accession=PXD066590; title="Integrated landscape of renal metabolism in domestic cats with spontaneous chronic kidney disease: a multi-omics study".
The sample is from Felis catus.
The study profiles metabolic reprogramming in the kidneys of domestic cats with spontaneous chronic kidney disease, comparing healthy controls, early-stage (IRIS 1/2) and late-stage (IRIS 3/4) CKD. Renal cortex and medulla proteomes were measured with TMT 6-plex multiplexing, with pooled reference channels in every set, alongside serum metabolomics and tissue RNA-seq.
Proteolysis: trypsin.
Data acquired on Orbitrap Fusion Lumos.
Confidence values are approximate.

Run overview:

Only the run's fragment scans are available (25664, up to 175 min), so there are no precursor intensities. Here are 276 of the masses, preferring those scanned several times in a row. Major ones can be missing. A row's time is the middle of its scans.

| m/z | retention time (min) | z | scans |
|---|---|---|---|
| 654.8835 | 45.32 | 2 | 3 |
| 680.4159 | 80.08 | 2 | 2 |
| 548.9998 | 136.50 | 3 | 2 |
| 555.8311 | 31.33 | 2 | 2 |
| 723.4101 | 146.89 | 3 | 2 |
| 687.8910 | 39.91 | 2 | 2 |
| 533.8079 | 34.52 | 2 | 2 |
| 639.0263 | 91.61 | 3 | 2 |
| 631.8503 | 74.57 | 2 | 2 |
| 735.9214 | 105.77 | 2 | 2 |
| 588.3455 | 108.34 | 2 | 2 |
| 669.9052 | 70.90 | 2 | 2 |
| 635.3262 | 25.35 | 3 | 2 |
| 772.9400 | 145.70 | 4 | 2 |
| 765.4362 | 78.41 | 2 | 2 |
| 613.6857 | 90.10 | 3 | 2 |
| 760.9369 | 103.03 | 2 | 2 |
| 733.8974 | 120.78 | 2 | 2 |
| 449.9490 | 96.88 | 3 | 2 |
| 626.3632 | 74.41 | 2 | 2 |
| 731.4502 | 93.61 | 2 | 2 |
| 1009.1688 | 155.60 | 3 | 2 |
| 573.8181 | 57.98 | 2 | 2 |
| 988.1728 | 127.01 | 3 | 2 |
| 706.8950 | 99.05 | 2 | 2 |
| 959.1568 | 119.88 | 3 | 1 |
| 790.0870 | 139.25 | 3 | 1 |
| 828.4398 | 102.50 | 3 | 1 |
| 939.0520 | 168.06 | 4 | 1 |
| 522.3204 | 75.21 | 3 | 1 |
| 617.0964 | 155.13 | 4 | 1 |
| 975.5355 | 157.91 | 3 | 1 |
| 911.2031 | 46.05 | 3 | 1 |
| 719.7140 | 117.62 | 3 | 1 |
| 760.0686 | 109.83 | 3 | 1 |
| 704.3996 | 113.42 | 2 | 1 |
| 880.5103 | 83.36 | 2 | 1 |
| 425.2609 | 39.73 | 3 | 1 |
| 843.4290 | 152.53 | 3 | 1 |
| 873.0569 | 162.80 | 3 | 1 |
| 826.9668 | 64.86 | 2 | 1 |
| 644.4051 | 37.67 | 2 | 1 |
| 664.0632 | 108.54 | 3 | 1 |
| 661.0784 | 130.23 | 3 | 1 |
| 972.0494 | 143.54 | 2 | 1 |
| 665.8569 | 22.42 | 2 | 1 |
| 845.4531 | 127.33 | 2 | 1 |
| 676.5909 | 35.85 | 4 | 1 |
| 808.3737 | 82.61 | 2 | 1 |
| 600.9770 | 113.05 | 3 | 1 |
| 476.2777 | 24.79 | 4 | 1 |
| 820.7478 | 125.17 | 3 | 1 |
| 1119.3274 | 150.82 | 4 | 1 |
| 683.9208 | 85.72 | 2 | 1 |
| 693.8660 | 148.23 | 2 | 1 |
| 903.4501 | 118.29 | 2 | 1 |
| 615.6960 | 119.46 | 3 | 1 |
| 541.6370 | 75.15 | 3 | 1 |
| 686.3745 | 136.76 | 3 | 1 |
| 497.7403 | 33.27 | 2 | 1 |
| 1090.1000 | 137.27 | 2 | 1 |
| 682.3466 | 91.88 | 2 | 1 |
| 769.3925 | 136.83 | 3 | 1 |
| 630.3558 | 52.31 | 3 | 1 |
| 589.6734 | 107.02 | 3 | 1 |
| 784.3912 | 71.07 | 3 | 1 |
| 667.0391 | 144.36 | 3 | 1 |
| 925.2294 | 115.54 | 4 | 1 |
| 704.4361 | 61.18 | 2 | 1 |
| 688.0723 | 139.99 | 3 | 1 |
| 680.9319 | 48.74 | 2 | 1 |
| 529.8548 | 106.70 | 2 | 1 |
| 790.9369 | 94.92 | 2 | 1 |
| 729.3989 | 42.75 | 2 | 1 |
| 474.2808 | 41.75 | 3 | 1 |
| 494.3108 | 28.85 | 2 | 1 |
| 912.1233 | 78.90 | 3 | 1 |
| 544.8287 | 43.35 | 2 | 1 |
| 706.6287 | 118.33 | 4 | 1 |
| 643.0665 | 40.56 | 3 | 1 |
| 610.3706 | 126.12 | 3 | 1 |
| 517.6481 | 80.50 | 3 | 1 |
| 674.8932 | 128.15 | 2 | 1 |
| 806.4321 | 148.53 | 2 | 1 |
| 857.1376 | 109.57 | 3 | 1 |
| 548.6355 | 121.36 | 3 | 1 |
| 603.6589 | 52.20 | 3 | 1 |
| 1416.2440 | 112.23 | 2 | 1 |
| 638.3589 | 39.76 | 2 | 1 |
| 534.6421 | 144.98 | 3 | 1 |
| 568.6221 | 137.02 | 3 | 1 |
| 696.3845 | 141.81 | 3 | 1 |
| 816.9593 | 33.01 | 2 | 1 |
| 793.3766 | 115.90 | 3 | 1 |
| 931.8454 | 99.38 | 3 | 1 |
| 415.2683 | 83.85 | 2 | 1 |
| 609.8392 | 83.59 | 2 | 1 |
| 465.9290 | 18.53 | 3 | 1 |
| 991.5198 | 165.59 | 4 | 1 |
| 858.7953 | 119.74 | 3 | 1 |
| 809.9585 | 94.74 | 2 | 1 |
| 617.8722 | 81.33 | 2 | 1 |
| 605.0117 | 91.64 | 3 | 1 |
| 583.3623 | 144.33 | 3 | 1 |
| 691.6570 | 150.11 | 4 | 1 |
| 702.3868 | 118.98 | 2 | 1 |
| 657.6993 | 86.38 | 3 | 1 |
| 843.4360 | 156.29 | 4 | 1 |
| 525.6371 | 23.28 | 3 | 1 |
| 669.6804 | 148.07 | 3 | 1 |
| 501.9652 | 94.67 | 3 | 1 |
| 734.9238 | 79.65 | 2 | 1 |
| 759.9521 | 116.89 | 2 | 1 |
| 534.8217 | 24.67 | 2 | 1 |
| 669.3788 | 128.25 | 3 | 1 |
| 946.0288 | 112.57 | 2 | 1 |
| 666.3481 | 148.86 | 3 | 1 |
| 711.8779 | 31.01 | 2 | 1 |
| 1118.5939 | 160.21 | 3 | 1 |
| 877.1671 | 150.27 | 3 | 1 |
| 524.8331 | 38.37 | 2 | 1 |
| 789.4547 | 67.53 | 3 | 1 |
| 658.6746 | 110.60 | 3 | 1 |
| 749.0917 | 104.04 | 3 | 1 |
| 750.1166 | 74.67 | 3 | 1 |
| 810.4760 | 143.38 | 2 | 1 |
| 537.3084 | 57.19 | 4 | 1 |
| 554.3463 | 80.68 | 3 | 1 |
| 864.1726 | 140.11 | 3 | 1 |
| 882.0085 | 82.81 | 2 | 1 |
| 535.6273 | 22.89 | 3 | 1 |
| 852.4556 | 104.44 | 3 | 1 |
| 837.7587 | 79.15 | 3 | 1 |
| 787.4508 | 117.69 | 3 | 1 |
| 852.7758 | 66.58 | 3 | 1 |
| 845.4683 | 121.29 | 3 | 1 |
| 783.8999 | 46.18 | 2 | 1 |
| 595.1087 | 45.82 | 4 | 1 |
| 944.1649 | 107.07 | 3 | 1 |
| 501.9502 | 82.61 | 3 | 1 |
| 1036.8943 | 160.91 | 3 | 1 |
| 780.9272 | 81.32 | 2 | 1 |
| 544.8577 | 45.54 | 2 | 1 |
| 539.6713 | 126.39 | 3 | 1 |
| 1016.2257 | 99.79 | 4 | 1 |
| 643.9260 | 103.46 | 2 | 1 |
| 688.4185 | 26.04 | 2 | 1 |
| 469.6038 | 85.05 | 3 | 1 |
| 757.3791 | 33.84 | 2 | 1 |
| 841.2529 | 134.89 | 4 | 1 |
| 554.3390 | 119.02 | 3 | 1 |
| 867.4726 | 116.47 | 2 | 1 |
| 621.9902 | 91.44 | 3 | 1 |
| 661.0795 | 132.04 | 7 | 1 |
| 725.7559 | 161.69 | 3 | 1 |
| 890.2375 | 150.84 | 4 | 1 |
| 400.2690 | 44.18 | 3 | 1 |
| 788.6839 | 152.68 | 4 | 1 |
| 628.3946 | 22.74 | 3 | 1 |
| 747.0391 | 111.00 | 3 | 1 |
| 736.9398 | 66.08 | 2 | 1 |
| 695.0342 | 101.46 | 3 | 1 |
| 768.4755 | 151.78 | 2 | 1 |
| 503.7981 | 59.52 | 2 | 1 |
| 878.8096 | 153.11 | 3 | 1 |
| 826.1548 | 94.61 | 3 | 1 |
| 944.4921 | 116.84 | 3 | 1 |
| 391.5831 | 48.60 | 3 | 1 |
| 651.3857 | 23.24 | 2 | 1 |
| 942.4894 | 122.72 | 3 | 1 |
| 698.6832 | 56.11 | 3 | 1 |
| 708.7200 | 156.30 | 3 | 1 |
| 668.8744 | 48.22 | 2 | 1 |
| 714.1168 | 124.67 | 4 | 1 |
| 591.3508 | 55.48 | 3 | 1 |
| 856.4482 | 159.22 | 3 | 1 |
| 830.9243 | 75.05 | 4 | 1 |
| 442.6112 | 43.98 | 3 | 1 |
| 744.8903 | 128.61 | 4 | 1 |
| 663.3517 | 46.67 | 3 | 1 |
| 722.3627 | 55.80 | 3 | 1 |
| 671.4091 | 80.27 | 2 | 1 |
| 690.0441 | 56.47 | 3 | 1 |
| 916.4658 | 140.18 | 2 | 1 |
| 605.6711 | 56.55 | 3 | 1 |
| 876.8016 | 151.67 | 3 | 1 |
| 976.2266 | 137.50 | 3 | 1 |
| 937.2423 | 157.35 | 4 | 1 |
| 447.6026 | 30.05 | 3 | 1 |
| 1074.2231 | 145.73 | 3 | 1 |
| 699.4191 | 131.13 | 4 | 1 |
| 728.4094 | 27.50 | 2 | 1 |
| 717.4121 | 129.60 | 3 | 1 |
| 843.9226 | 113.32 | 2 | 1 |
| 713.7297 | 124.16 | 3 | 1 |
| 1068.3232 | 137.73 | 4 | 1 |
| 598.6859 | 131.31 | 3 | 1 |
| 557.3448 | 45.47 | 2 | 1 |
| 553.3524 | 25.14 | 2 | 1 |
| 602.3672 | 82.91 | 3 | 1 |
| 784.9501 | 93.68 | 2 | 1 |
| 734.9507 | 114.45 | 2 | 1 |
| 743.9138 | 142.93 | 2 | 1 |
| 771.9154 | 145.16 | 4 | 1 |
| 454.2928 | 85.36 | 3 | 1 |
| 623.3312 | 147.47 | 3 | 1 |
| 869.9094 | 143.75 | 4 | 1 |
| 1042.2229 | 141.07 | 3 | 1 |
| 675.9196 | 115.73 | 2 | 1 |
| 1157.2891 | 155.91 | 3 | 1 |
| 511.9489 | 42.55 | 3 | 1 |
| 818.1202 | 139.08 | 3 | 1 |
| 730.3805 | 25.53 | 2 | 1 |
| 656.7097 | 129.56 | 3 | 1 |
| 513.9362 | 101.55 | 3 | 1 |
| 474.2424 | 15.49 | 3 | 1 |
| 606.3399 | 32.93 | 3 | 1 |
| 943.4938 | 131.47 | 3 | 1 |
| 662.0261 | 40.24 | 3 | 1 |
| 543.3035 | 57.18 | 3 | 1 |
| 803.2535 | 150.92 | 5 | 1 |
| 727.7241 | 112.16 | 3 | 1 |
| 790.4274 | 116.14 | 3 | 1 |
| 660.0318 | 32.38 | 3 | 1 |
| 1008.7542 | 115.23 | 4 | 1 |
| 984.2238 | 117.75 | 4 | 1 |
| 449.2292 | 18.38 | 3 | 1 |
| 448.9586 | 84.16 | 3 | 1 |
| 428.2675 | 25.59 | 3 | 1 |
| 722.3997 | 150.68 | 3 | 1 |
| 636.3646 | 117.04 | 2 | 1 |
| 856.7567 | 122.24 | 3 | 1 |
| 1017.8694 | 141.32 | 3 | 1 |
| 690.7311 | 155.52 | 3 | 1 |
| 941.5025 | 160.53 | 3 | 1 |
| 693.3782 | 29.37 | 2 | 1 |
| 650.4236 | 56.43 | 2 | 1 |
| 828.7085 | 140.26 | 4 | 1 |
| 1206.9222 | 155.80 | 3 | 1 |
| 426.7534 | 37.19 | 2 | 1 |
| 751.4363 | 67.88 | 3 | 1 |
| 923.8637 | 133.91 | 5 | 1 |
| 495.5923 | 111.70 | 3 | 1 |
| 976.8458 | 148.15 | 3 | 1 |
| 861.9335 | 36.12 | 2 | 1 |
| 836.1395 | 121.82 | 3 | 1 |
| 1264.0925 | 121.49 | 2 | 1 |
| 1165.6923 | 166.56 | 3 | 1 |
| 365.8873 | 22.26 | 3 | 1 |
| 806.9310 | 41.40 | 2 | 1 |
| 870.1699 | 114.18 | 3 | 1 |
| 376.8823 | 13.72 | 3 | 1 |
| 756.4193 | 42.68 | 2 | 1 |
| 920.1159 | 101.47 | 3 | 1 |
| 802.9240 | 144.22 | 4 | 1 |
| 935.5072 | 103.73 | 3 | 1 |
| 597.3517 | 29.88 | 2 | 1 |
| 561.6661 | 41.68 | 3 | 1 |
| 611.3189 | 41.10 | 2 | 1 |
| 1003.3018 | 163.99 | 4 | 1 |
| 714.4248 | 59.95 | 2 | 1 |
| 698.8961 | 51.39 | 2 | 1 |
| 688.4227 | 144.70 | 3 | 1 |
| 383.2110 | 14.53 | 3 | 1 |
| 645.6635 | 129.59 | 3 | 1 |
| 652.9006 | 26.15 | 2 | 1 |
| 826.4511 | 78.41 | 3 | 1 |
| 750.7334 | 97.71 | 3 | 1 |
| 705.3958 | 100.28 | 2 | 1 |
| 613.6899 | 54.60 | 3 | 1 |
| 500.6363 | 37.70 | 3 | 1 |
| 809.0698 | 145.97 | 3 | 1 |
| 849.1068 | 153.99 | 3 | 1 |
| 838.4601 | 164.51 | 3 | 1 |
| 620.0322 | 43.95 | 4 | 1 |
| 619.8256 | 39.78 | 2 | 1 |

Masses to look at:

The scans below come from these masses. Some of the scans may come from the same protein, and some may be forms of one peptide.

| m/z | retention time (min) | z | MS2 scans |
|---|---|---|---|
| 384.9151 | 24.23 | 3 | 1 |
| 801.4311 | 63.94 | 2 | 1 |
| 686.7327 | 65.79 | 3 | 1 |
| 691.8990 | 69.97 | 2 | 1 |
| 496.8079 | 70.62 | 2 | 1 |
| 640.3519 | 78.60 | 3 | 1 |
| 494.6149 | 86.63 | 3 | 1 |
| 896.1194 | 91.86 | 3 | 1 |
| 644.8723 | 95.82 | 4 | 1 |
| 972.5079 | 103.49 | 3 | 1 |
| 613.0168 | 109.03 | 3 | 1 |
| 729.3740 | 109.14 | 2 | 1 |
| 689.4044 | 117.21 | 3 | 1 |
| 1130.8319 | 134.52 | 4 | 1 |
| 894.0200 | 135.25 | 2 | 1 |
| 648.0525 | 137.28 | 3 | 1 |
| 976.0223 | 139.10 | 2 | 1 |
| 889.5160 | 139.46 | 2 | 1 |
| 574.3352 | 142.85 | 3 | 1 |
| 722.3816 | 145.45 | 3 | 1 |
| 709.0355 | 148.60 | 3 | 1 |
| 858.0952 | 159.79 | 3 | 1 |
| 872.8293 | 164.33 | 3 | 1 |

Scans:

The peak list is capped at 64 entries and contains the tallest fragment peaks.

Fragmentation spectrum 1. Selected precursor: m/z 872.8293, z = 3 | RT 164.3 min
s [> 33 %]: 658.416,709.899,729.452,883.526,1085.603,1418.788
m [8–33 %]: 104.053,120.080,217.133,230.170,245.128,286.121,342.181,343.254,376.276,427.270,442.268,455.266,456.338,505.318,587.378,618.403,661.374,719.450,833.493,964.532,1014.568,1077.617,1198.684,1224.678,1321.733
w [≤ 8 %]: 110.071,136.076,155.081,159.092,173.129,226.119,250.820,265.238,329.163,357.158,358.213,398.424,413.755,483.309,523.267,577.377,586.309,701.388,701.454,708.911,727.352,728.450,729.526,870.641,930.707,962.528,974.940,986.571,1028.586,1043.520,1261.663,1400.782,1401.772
Ion assignments: y1 +K(+229.16) (376.276), y2 +E (505.318), y3 +L (618.403), y4 +T (719.450), y5 +N (833.493), y6 +M (964.532), y7 +I (1077.617), y8 +F (1224.678), y9 +P (1321.733), y9 2+ (661.374), y10 +P (1418.788), y10 2+ (709.899), b1 +(+229.16)-I (343.254), b2 +L (456.338), b3 +M (587.378), b4 +A (658.416), b5 +A (729.452), b7 +PG (883.526), b8 +M (1014.568), b9 +A (1085.603), b10 +I (1198.684), y10-H2O (1400.782), y10-NH3 (1401.772), y10-NH3 2+ (701.388), a5 (701.454), a8 (986.571), internal-PG (155.081), internal-PF-CO (217.133), internal-APG (226.119), internal-PF (245.128), internal-PGM (286.121), internal-PPF (342.181), internal-APGM (357.158), internal-PFI (358.213), internal-IPPF (455.266), internal-PPFIM (586.309), Imm-M (104.053), Imm-F (120.080), cleaved tag (230.170)
Proposed sequence: (+229.16)-ILMAAPGMAIPPFIMNTLEK(+229.16) [almost certain, 99%]

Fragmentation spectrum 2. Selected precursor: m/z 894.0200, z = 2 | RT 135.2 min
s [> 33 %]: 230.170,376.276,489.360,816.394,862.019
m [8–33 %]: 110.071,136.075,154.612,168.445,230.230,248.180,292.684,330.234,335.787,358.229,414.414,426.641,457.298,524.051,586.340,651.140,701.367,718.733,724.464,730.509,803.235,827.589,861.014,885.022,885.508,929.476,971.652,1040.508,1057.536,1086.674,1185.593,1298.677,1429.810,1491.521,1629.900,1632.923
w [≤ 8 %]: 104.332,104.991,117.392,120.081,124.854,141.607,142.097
Ion assignments: y1 +K(+229.16) (376.276), y2 +L (489.360), y4 +QL (730.509), y6 +IQ (971.652), y7 +D (1086.674), y10 +VED (1429.810), b1 +(+229.16)-Q (358.229), b2 +V (457.298), b3 +E (586.340), b4 +D (701.367), b5 +D (816.394), b6 +I (929.476), b7 +Q (1057.536), b8 +Q (1185.593), b9 +L (1298.677), b7-NH3 (1040.508), a1 (330.234), p-H2O 2+ (885.022), p-NH3 2+ (885.508), cleaved tag (230.170)
Proposed sequence: (+229.16)-QVEDDIQQLLK(+229.16) [almost certain, 99%]

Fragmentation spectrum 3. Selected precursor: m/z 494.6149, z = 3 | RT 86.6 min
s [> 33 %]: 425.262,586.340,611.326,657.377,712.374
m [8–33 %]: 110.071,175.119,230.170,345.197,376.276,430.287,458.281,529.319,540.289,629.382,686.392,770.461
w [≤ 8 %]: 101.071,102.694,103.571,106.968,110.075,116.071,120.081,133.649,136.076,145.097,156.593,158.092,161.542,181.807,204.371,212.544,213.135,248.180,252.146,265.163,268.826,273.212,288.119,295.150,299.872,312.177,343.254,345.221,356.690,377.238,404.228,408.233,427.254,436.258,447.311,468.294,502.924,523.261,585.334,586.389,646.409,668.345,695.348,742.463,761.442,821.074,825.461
Ion assignments: y1 +R (175.119), y2 +H (312.177), y2 2+ (156.593), y3 +L (425.262), y3 2+ (213.135), y4 +D (540.289), y5 +A (611.326), y6 +T (712.374), y6 2+ (356.690), y7 +L (825.461), b1 +(+229.16)-D (345.197), b2 +I (458.281), b3 +A (529.319), b4 +G (586.340), b5 +A (657.377), b6 +L (770.461), y1-NH3 (158.092), y2-NH3 (295.150), y3-NH3 (408.233), y4-NH3 (523.261), y6-NH3 (695.348), y7-H2O 2+ (404.228), a2 (430.287), a5 (629.382), a6 (742.463), internal-TAD (288.119), Imm-H (110.071), cleaved tag (230.170)
Proposed sequence: (+229.16)-DIAGALTADLHR [almost certain, 99%]

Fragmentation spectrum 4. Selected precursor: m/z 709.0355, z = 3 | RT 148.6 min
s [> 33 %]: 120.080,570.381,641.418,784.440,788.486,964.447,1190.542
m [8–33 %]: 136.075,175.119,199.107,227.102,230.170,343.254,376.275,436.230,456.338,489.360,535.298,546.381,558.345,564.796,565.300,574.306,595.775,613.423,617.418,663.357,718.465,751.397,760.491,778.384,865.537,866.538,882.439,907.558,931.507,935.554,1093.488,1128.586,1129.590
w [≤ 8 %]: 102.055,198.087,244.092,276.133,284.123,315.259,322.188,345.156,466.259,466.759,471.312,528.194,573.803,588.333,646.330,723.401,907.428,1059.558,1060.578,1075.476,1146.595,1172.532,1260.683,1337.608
Ion assignments: y1 +R (175.119), y2 +F (322.188), y3 +N (436.230), y4 +V (535.298), y5 +Q (663.357), y6 +D (778.384), y7 +E (907.428), y8 +G (964.447), y9 +E (1093.488), y10 +P (1190.542), y10 2+ (595.775), y11 +F (1337.608), b1 +(+229.16)-I (343.254), b2 +I (456.338), b3 +N (570.381), b4 +A (641.418), b5 +F (788.486), b6 +F (935.554), y5-NH3 (646.330), y9-H2O (1075.476), y10-H2O (1172.532), a1 (315.259), a4 (613.423), a5 (760.491), a6 (907.558), internal-PE-CO (199.107), internal-PE (227.102), internal-DQ (244.092), internal-PEG (284.123), internal-PEGED (528.194), Imm-E (102.055), Imm-F (120.080), cleaved tag (230.170)
Proposed sequence: (+229.16)-IINAFFPEGEDQVNFR [almost certain, 99%]

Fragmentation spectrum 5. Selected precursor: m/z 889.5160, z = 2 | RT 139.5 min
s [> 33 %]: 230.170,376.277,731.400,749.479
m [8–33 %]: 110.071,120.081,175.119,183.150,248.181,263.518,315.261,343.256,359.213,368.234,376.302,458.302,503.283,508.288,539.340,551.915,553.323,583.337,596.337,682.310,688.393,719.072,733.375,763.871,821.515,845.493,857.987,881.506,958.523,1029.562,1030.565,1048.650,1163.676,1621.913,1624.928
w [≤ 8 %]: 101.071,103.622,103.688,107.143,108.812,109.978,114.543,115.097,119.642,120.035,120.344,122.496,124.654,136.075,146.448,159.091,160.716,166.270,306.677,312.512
Ion assignments: y1 +K(+229.16) (376.277), y2 +Y (539.340), y4 +PL (749.479), b1 +(+229.16)-I (343.256), b2 +C(+57.02) (503.283), b4 +LD (731.400), b6 +LN (958.523), b7 +A (1029.562), a1 (315.261), Imm-Y (136.075), cleaved tag (230.170), b7 isotope (1030.565)
Proposed sequence: (+229.16)-IC(+57.02)LDLNAPLYK(+229.16) [almost certain, 99%]

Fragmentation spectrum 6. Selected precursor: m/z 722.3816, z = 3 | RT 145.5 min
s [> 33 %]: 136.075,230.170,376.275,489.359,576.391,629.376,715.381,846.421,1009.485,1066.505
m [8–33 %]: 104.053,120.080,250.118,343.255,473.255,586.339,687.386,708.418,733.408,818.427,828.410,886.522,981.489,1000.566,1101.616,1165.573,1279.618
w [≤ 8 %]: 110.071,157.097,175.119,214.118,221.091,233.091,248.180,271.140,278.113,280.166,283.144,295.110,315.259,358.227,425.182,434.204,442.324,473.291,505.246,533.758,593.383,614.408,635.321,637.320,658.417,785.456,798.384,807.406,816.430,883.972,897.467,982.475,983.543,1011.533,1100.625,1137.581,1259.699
Ion assignments: y1 +K(+229.16) (376.275), y2 +I (489.359), y3 +S (576.391), y5 +YF (886.522), y6 +N (1000.566), b1 +(+229.16)-Q (358.227), b2 +D (473.255), b3 +L (586.339), b4 +E (715.381), b5 +M (846.421), b6 +Y (1009.485), b7 +G (1066.505), b8 +V (1165.573), b9 +N (1279.618), y6-NH3 (983.543), b5-H2O (828.410), a4 (687.386), a5 (818.427), a6 (981.489), a8 (1137.581), internal-GV (157.097), internal-VN (214.118), internal-YG (221.091), internal-NY-CO (250.118), internal-GVN (271.140), internal-NY (278.113), internal-MY (295.110), internal-NYF (425.182), internal-YGVN (434.204), Imm-M (104.053), Imm-F (120.080), Imm-Y (136.075), cleaved tag (230.170)
Proposed sequence: (+229.16)-QDLEMYGVNYFSIK(+229.16) [almost certain, 99%]

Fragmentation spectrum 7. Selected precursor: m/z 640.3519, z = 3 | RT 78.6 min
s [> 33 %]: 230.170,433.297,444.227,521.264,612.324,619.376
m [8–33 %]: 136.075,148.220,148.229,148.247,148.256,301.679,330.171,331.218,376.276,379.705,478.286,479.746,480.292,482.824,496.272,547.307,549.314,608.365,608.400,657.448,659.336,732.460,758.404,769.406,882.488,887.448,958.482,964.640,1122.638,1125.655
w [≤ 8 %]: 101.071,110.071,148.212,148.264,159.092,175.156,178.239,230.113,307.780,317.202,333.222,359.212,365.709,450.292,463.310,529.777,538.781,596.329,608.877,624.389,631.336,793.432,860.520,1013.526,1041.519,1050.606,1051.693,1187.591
Ion assignments: y1 +K(+229.16) (376.276), y2 +G (433.297), y3 +W (619.376), y4 +L (732.460), y5 +Q (860.520), b1 +(+229.16)-E (359.212), b2 +H (496.272), b3 +Y (659.336), b3 2+ (330.171), b4 +V (758.404), b4 2+ (379.705), b5 +E (887.448), b5 2+ (444.227), b6 +A (958.482), b6 2+ (479.746), b8 +TQ (1187.591), y3-NH3 2+ (301.679), b7-H2O (1041.519), b7-H2O 2+ (521.264), a1 (331.218), a3 (631.336), internal-TQ (230.113), Imm-Q (101.071), Imm-H (110.071), Imm-Y (136.075), Imm-W (159.092), cleaved tag (230.170)
Proposed sequence: (+229.16)-EHYVEATQLWGK(+229.16) [almost certain, 99%]

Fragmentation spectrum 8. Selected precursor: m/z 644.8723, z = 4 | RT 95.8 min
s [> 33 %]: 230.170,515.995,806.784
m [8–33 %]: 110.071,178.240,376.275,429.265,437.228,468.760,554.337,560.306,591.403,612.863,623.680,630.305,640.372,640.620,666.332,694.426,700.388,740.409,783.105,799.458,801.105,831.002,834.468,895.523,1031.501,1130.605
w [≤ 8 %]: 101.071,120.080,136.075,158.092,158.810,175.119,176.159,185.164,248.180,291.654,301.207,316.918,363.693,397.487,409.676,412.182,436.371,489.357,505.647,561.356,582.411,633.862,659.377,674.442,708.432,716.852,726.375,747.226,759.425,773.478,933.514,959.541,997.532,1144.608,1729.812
Ion assignments: y1 +K(+229.16) (376.275), y2 +L (489.357), y9 3+ (515.995), y10 2+ +D (831.002), y10 3+ (554.337), y11 2+ +E (895.523), y15 3+ (759.425), b1 +(+229.16)-A (301.207), b2 +Q (429.265), b3 +M (560.306), b4 +V (659.377), b7 +QED (1031.501), y8-NH3 2+ (708.432), p-H2O 4+ (640.372), p-NH3 4+ (640.620), Imm-Q (101.071), cleaved tag (230.170)
Proposed sequence: (+229.16)-AQMVQEDLEK(+229.16)TRAELK(+229.16) [almost certain, 99%]

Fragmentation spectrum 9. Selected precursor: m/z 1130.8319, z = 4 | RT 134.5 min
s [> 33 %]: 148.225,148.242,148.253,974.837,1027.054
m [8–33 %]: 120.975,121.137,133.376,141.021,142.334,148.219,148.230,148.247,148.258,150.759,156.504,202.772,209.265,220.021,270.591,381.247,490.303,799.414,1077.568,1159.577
Ion assignments: y7 (1159.577), y11 2+ (799.414), b4 2+ (490.303), b14 2+ (1027.054), b15 2+ +T (1077.568), b22 3+ (974.837)
Proposed sequence: (+229.16)-TYQK(+229.16)PIIQSEYGADTIAGFHQDPPLMFSEEYQK(+229.16) selected as M+1 [about even, 60%]

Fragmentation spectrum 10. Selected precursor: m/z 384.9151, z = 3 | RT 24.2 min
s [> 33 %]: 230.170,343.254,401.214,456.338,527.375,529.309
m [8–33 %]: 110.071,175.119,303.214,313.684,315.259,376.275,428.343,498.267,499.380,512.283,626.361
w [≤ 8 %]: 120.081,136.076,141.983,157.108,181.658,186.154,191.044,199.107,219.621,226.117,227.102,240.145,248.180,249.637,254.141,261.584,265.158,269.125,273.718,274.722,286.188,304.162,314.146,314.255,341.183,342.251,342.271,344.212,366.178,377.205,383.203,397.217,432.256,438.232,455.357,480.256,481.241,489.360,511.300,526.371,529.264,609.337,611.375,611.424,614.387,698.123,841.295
Ion assignments: -
Proposed sequence: not identified

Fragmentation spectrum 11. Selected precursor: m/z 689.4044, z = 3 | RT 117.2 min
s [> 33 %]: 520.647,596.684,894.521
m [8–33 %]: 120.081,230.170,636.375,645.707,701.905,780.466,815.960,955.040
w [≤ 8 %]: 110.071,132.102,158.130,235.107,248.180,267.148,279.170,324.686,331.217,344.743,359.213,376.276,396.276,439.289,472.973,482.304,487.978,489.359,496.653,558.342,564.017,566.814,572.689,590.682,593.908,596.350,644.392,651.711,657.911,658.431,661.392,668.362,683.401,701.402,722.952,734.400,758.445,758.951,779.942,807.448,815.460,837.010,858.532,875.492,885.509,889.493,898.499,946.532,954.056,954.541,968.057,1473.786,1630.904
Ion assignments: y1 +L (132.102), y2 +F (279.170), b1 +(+229.16)-E (359.213), b4 2+ +K(+229.16)LK(+229.16) (593.908), b5 2+ +E (658.431), b6 2+ +E (722.952), b7 2+ +D (780.466), b8 2+ +L (837.010), b9 2+ +D (894.521), b10 2+ +F (968.057), b9-H2O 2+ (885.509), a1 (331.217), p-H2O 3+ (683.401), Imm-F (120.081), cleaved tag (230.170)
Proposed sequence: (+229.16)-EK(+229.16)LK(+229.16)EEDLDFL [almost certain, 99%]

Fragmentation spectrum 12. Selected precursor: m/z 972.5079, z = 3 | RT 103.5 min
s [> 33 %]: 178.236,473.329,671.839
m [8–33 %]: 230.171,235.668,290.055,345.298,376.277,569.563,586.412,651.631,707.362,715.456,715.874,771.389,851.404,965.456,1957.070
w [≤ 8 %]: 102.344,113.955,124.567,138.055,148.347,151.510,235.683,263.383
Ion assignments: y1 +K(+229.16) (376.277), y2 +P (473.329), y3 +I (586.412), y4 +E (715.456), b7 2+ (671.839), b8 2+ +A (707.362), b9 2+ +Q (771.389), b10 2+ +C(+57.02) (851.404), b12 2+ +ID (965.456), cleaved tag (230.171)
Proposed sequence: (+229.16)-K(+229.16)C(+57.02)SYTEDAQC(+57.02)IDGTIEIPK(+229.16) [almost certain, 99%]

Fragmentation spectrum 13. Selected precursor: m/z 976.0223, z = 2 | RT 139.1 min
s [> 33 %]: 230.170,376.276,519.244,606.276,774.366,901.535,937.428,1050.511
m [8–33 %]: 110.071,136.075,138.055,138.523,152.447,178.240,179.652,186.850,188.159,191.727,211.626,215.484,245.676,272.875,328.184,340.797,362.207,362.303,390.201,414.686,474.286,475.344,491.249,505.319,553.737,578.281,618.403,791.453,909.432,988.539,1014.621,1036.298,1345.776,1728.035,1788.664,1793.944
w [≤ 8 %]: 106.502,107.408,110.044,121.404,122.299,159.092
Ion assignments: y1 +K(+229.16) (376.276), y2 +E (505.319), y3 +L (618.403), y5 +PW (901.535), y6 +L (1014.621), y9 +PAY (1345.776), b1 +(+229.16)-C(+57.02) (390.201), b2 +E (519.244), b3 +S (606.276), b5 +PA (774.366), b6 +Y (937.428), b7 +L (1050.511), a1 (362.207), a2 (491.249), a3 (578.281), a6 (909.432), Imm-Y (136.075), Imm-W (159.092), cleaved tag (230.170)
Proposed sequence: (+229.16)-C(+57.02)ESPAYLPWLEK(+229.16) [almost certain, 99%]

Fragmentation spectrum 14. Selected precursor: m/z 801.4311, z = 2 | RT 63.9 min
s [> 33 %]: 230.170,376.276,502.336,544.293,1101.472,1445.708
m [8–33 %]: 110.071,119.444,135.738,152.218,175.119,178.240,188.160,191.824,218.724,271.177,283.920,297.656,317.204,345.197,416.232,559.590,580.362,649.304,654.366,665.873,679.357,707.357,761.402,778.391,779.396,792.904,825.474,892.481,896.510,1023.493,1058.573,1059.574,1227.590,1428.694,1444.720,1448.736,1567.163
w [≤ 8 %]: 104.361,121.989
Ion assignments: y1 +K(+229.16) (376.276), y3 +YD (654.366), y7 (1058.573), b1 +(+229.16)-D (345.197), b2 +A (416.232), b3 +Q (544.293), b4 +Y (707.357), b5 +A (778.391), a1 (317.204), a4 (679.357), cleaved tag (230.170), y7 isotope (1059.574)
Proposed sequence: (+229.16)-DAQYALGYDK(+229.16) [almost certain, 99%]

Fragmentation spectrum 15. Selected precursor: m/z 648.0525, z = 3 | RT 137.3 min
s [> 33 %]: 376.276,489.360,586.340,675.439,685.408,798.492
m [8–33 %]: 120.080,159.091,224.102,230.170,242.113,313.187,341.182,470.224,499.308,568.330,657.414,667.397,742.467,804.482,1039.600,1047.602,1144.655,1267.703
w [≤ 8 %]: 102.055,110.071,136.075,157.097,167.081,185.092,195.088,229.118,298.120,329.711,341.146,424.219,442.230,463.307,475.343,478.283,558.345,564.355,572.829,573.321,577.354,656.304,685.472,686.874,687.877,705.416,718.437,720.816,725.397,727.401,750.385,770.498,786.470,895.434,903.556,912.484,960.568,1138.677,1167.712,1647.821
Ion assignments: y1 +K(+229.16) (376.276), y2 +I (489.360), y3 +W (675.439), y4 +E (804.482), y5 +V (903.556), y6 +G (960.568), y7 +S (1047.602), y8 +P (1144.655), y8 2+ (572.829), b3 +(+229.16)-PTA (499.308), b4 +S (586.340), b5 +V (685.408), b6 +I (798.492), b9 +PSG (1039.600), b10 +V (1138.677), b11 +E (1267.703), y3-NH3 2+ (329.711), y4-H2O (786.470), b4-H2O (568.330), b5-H2O (667.397), a4 (558.345), a5 (657.414), a6 (770.498), internal-GV (157.097), internal-PS-H2O (167.081), internal-PS (185.092), internal-PSG-H2O (224.102), internal-VE (229.118), internal-PSG (242.113), internal-PSGV (341.182), internal-PSGVE (470.224), internal-PSGVEW (656.304), Imm-E (102.055), Imm-W (159.091), cleaved tag (230.170)
Proposed sequence: (+229.16)-PTASVIPSGVEWIK(+229.16) [almost certain, 99%]

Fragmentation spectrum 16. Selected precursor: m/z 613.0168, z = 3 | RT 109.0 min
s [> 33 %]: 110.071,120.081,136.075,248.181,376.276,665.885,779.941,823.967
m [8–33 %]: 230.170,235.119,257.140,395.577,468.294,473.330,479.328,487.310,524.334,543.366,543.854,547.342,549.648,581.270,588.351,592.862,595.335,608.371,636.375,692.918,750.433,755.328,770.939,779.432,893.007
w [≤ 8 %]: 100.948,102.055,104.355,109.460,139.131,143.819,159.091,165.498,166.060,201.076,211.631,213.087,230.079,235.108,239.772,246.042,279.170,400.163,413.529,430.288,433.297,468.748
Against scan 11, the neutral mass is about 229.16 Da lighter. The peaks in common include scan 11's y2. Moved by the same mass, divided by the ion's charge: that scan's b4 2+ to 479.328, b5 2+ to 543.854, b6 2+ to 608.371, b7 2+ to 665.885, b9 2+ to 779.941.
Ion assignments: y2 +FL (279.170), b2 +EK(+229.16) (487.310), b4 2+ +LK(+229.16) (479.328), b5 2+ +E (543.854), b6 2+ +E (608.371), b7 2+ +D (665.885), b9 2+ +LD (779.941), b9-H2O 2+ (770.939), a1 (102.055), Imm-F (120.081), cleaved tag (230.170)
Proposed sequence: EK(+229.16)LK(+229.16)EEDLDFL [almost certain, 98%]

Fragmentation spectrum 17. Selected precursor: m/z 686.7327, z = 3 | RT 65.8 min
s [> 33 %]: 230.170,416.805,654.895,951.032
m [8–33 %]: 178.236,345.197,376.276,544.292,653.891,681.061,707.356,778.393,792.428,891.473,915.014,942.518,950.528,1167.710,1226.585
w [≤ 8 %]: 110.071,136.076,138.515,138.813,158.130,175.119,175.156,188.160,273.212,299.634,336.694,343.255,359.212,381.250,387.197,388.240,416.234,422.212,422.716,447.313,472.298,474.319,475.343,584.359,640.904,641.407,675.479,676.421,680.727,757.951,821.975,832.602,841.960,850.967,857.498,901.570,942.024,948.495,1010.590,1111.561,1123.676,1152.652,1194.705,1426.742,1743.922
Relative to scan 14, the neutral mass is about 456.33 Da heavier. The peaks in common include that scan's b1, b2, b3, b4, b5 and y1.
Ion assignments: y1 +K(+229.16) (376.276), y2 +V (475.343), y3 +K(+229.16) (832.602), y3 2+ (416.805), y4 2+ +D (474.319), y6 +GY (1167.710), y6 2+ (584.359), y7 2+ +L (640.904), y8 2+ +A (676.421), y9 2+ +Y (757.951), y10 2+ +Q (821.975), y11 2+ +A (857.498), b1 +(+229.16)-D (345.197), b2 +A (416.234), b3 +Q (544.292), b4 +Y (707.356), b5 +A (778.393), b6 +L (891.473), b7 +G (948.495), b8 +Y (1111.561), b9 +D (1226.585), b10 2+ +K(+229.16) (792.428), b11 2+ +V (841.960), a2 (388.240), p-H2O 3+ (680.727), p-NH3 3+ (681.061), Imm-Y (136.076), cleaved tag (230.170), y7 2+ isotope (641.407)
Proposed sequence: (+229.16)-DAQYALGYDK(+229.16)VK(+229.16) [almost certain, 99%]

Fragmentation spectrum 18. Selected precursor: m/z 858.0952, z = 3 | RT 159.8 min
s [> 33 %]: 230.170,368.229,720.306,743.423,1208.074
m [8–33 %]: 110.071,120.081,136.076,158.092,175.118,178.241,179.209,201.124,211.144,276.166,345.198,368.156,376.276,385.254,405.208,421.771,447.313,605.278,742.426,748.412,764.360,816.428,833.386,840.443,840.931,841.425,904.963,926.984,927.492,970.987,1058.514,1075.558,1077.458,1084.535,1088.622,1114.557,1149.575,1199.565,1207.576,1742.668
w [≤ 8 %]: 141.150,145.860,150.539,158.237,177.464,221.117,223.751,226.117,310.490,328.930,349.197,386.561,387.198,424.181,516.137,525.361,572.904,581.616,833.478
Ion assignments: y1 +R (175.118), y2 +T (276.166), y3 +E (405.208), y6 +MLD (764.360), y10 2+ (748.412), y13 2+ +LED (926.984), y16 2+ +MED (1114.557), b1 +(+229.16)-D (345.198), b3 +ME (605.278), b4 +D (720.306), b5 +L (833.386), b7 +ED (1077.458), b10 2+ +VFK(+229.16) (840.931), b11 2+ +Q (904.963), b14 2+ +MLD (1084.535), b16 2+ +ET (1199.565), y1-NH3 (158.092), y3-H2O (387.198), Imm-F (120.081), cleaved tag (230.170), y13 2+ isotope (927.492)
Proposed sequence: (+229.16)-DMEDLEDVFK(+229.16)QMLDETR [almost certain, 99%]

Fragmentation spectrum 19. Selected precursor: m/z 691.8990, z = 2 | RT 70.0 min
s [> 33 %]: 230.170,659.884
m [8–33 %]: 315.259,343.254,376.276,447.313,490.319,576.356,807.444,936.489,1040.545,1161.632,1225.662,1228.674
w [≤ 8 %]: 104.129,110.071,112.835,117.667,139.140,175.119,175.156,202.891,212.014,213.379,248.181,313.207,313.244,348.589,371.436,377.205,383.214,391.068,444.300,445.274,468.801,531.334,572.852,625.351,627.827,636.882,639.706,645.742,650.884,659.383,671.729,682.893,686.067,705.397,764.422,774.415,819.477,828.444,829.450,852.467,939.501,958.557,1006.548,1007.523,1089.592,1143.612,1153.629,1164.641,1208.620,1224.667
Ion assignments: y1 +K(+229.16) (376.276), y2 +A (447.313), y3 +E (576.356), y4 +E (705.397), y5 +F (852.467), y6 +S (939.501), y7 +T (1040.545), b1 +(+229.16)-I (343.254), b2 +T (444.300), b3 +S (531.334), b5 +FE (807.444), b6 +E (936.489), b7 +A (1007.523), a1 (315.259), p-H2O 2+ (682.893), cleaved tag (230.170)
Proposed sequence: (+229.16)-ITSFEEAK(+229.16) [almost certain, 99%]

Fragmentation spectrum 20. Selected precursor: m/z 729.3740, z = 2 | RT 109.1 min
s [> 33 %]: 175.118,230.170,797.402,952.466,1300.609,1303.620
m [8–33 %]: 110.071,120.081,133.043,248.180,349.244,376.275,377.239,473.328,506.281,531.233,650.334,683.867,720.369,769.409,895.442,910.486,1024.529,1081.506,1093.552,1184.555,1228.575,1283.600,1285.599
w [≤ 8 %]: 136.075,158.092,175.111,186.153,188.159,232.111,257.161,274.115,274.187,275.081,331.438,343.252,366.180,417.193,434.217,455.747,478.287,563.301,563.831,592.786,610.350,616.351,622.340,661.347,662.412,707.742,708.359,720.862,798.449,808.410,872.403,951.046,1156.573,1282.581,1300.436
Ion assignments: y1 +R (175.118), y2 +V (274.187), y3 +C(+57.02) (434.217), y5 +LN (661.347), y6 +F (808.410), y7 +S (895.442), y8 +G (952.466), y9 +E (1081.506), b1 +(+229.16)-F (377.239), b2 +E (506.281), b3 +G (563.301), b4 +S (650.334), b5 +F (797.402), b6 +L (910.486), b7 +N (1024.529), b8 +C(+57.02) (1184.555), y1-NH3 (158.092), y2-NH3 (257.161), y3-NH3 (417.193), y4-NH3 (531.233), a1 (349.244), a2 (478.287), a4 (622.340), a5 (769.409), p-H2O 2+ (720.369), p-NH3 2+ (720.862), internal-NC(+57.02) (275.081), Imm-F (120.081), Imm-C(cam) (133.043), cleaved tag (230.170)
Proposed sequence: (+229.16)-FEGSFLNC(+57.02)VR [almost certain, 99%]

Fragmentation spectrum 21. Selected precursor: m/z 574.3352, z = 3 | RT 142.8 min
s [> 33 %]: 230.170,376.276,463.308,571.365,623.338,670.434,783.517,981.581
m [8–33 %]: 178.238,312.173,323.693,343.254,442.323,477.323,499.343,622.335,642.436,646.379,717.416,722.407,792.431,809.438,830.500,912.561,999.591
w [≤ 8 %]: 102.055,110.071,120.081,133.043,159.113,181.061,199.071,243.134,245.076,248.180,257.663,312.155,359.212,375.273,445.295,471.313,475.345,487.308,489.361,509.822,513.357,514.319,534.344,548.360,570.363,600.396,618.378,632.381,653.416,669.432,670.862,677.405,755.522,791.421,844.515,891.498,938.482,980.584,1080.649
Ion assignments: y1 +K(+229.16) (376.276), y2 +S (463.308), y3 +C(+57.02) (623.338), y3 2+ (312.173), y4 +V (722.407), y5 +S (809.438), y6 +E (938.482), b1 +(+229.16)-L (343.254), b2 +V (442.323), b3 +E (571.365), b4 +V (670.434), b5 +L (783.517), b6 +E (912.561), b7 +S (999.591), y2-H2O (445.295), y5-H2O (791.421), b7-H2O (981.581), b8-H2O (1080.649), a4 (642.436), a5 (755.522), internal-LE (243.134), Imm-E (102.055), Imm-C(cam) (133.043), cleaved tag (230.170)
Proposed sequence: (+229.16)-LVEVLESVC(+57.02)SK(+229.16) [almost certain, 99%]

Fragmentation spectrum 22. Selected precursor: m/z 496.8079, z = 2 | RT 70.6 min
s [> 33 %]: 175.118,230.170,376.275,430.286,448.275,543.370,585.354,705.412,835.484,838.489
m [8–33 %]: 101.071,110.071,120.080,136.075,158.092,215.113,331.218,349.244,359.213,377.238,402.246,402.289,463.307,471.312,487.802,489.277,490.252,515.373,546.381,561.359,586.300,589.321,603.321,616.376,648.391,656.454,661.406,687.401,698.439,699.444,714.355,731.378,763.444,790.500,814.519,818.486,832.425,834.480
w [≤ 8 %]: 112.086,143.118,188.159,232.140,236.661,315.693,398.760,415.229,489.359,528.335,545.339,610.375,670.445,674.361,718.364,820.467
Ion assignments: y1 +R (175.118), y5 (545.339), y6 +A (616.376), b1 +(+229.16)-F (377.238), b2 +A (448.275), b3 +I (561.359), b4 +S (648.391), b5 +G (705.412), y1-NH3 (158.092), y4-NH3 (415.229), b5-H2O (687.401), a1 (349.244), p-H2O 2+ (487.802), Imm-R-NH3 (112.086), Imm-F (120.080), cleaved tag (230.170)
Proposed sequence: (+229.16)-FAISGIR [almost certain, 98%]

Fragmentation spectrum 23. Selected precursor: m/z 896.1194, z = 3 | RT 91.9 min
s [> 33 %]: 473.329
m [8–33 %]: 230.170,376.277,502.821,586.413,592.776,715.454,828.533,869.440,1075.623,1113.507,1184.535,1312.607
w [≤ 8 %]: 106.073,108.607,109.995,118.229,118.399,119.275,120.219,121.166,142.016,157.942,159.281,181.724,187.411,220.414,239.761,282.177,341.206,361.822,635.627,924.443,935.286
Against scan 12, the neutral mass is about 229.17 Da lighter. Shared peaks include that scan's y1, y2, y3 and y4. Shifted by that mass, divided by the ion's charge: scan 12's b8 2+ to 592.776.
Ion assignments: y1 +K(+229.16) (376.277), y2 +P (473.329), y3 +I (586.413), y4 +E (715.454), y5 +I (828.533), b5 (869.440), b7 +ED (1113.507), b8 +A (1184.535), b8 2+ (592.776), b9 +Q (1312.607), cleaved tag (230.170)
Proposed sequence: K(+229.16)C(+57.02)SYTEDAQC(+57.02)IDGTIEIPK(+229.16) [highly likely, 90%]; alternatively (+229.16)-KC(+57.02)SYTEDAQC(+57.02)IDGTIEIPK(+229.16) [less likely, 5%]
Positional isomers that this scan does not fully resolve.

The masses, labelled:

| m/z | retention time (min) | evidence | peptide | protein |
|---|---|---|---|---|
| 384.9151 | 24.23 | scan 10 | no label | - |
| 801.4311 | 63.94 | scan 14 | (+229.16)-DAQYALGYDK(+229.16) | CFB |
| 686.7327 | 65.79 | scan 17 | (+229.16)-DAQYALGYDK(+229.16)VK(+229.16) | CFB |
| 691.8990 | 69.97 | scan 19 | (+229.16)-ITSFEEAK(+229.16) | PPP3CA |
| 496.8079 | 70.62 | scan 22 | (+229.16)-FAISGIR | PGM2 |
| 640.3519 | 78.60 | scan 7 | (+229.16)-EHYVEATQLWGK(+229.16) | SCPEP1 |
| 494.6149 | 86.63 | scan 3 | (+229.16)-DIAGALTADLHR | ALDH3A1 |
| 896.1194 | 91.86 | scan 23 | K(+229.16)C(+57.02)SYTEDAQC(+57.02)IDGTIEIPK(+229.16) (site uncertain) | APOH |
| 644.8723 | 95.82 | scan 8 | (+229.16)-AQMVQEDLEK(+229.16)TRAELK(+229.16) | MSN |
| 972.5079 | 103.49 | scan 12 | (+229.16)-K(+229.16)C(+57.02)SYTEDAQC(+57.02)IDGTIEIPK(+229.16) | APOH |
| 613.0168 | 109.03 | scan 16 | EK(+229.16)LK(+229.16)EEDLDFL | CFB |
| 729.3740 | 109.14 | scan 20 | (+229.16)-FEGSFLNC(+57.02)VR | C9orf64 |
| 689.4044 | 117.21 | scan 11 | (+229.16)-EK(+229.16)LK(+229.16)EEDLDFL | CFB |
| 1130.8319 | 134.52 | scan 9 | (+229.16)-TYQK(+229.16)PIIQSEYGADTIAGFHQDPPLMFSEEYQK(+229.16) selected as M+1 (uncertain) | GUSB, if the peptide is right |
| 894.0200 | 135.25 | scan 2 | (+229.16)-QVEDDIQQLLK(+229.16) | PSMC2 |
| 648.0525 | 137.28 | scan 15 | (+229.16)-PTASVIPSGVEWIK(+229.16) | CBLIF |
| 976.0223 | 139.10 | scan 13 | (+229.16)-C(+57.02)ESPAYLPWLEK(+229.16) | DDO |
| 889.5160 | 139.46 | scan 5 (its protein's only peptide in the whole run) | (+229.16)-IC(+57.02)LDLNAPLYK(+229.16) | Multifunctional fusion protein (A0ABI7X6W9) (rests on one peptide) |
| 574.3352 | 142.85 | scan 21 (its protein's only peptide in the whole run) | (+229.16)-LVEVLESVC(+57.02)SK(+229.16) | CRELD1 (rests on one peptide) |
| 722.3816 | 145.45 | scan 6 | (+229.16)-QDLEMYGVNYFSIK(+229.16) | MSN |
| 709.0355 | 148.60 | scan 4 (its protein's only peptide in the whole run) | (+229.16)-IINAFFPEGEDQVNFR | CHP1 (rests on one peptide) |
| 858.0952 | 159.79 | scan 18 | (+229.16)-DMEDLEDVFK(+229.16)QMLDETR | CFB |
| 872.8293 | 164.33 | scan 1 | (+229.16)-ILMAAPGMAIPPFIMNTLEK(+229.16) | SFXN1 |

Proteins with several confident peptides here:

- Scans 6 and 8: 2 peptides of FERM domain-containing protein (MSN, A0ABI7X2K5). These scans cover residues 272-285 and 525-540 of its 653 residues.
- Scans 11, 14, 16, 17 and 18: 4 peptides of Complement factor B (CFB, A0ABI7YSR0). These scans cover residues 457-473, 662-673 and 757-767 of its 767 residues.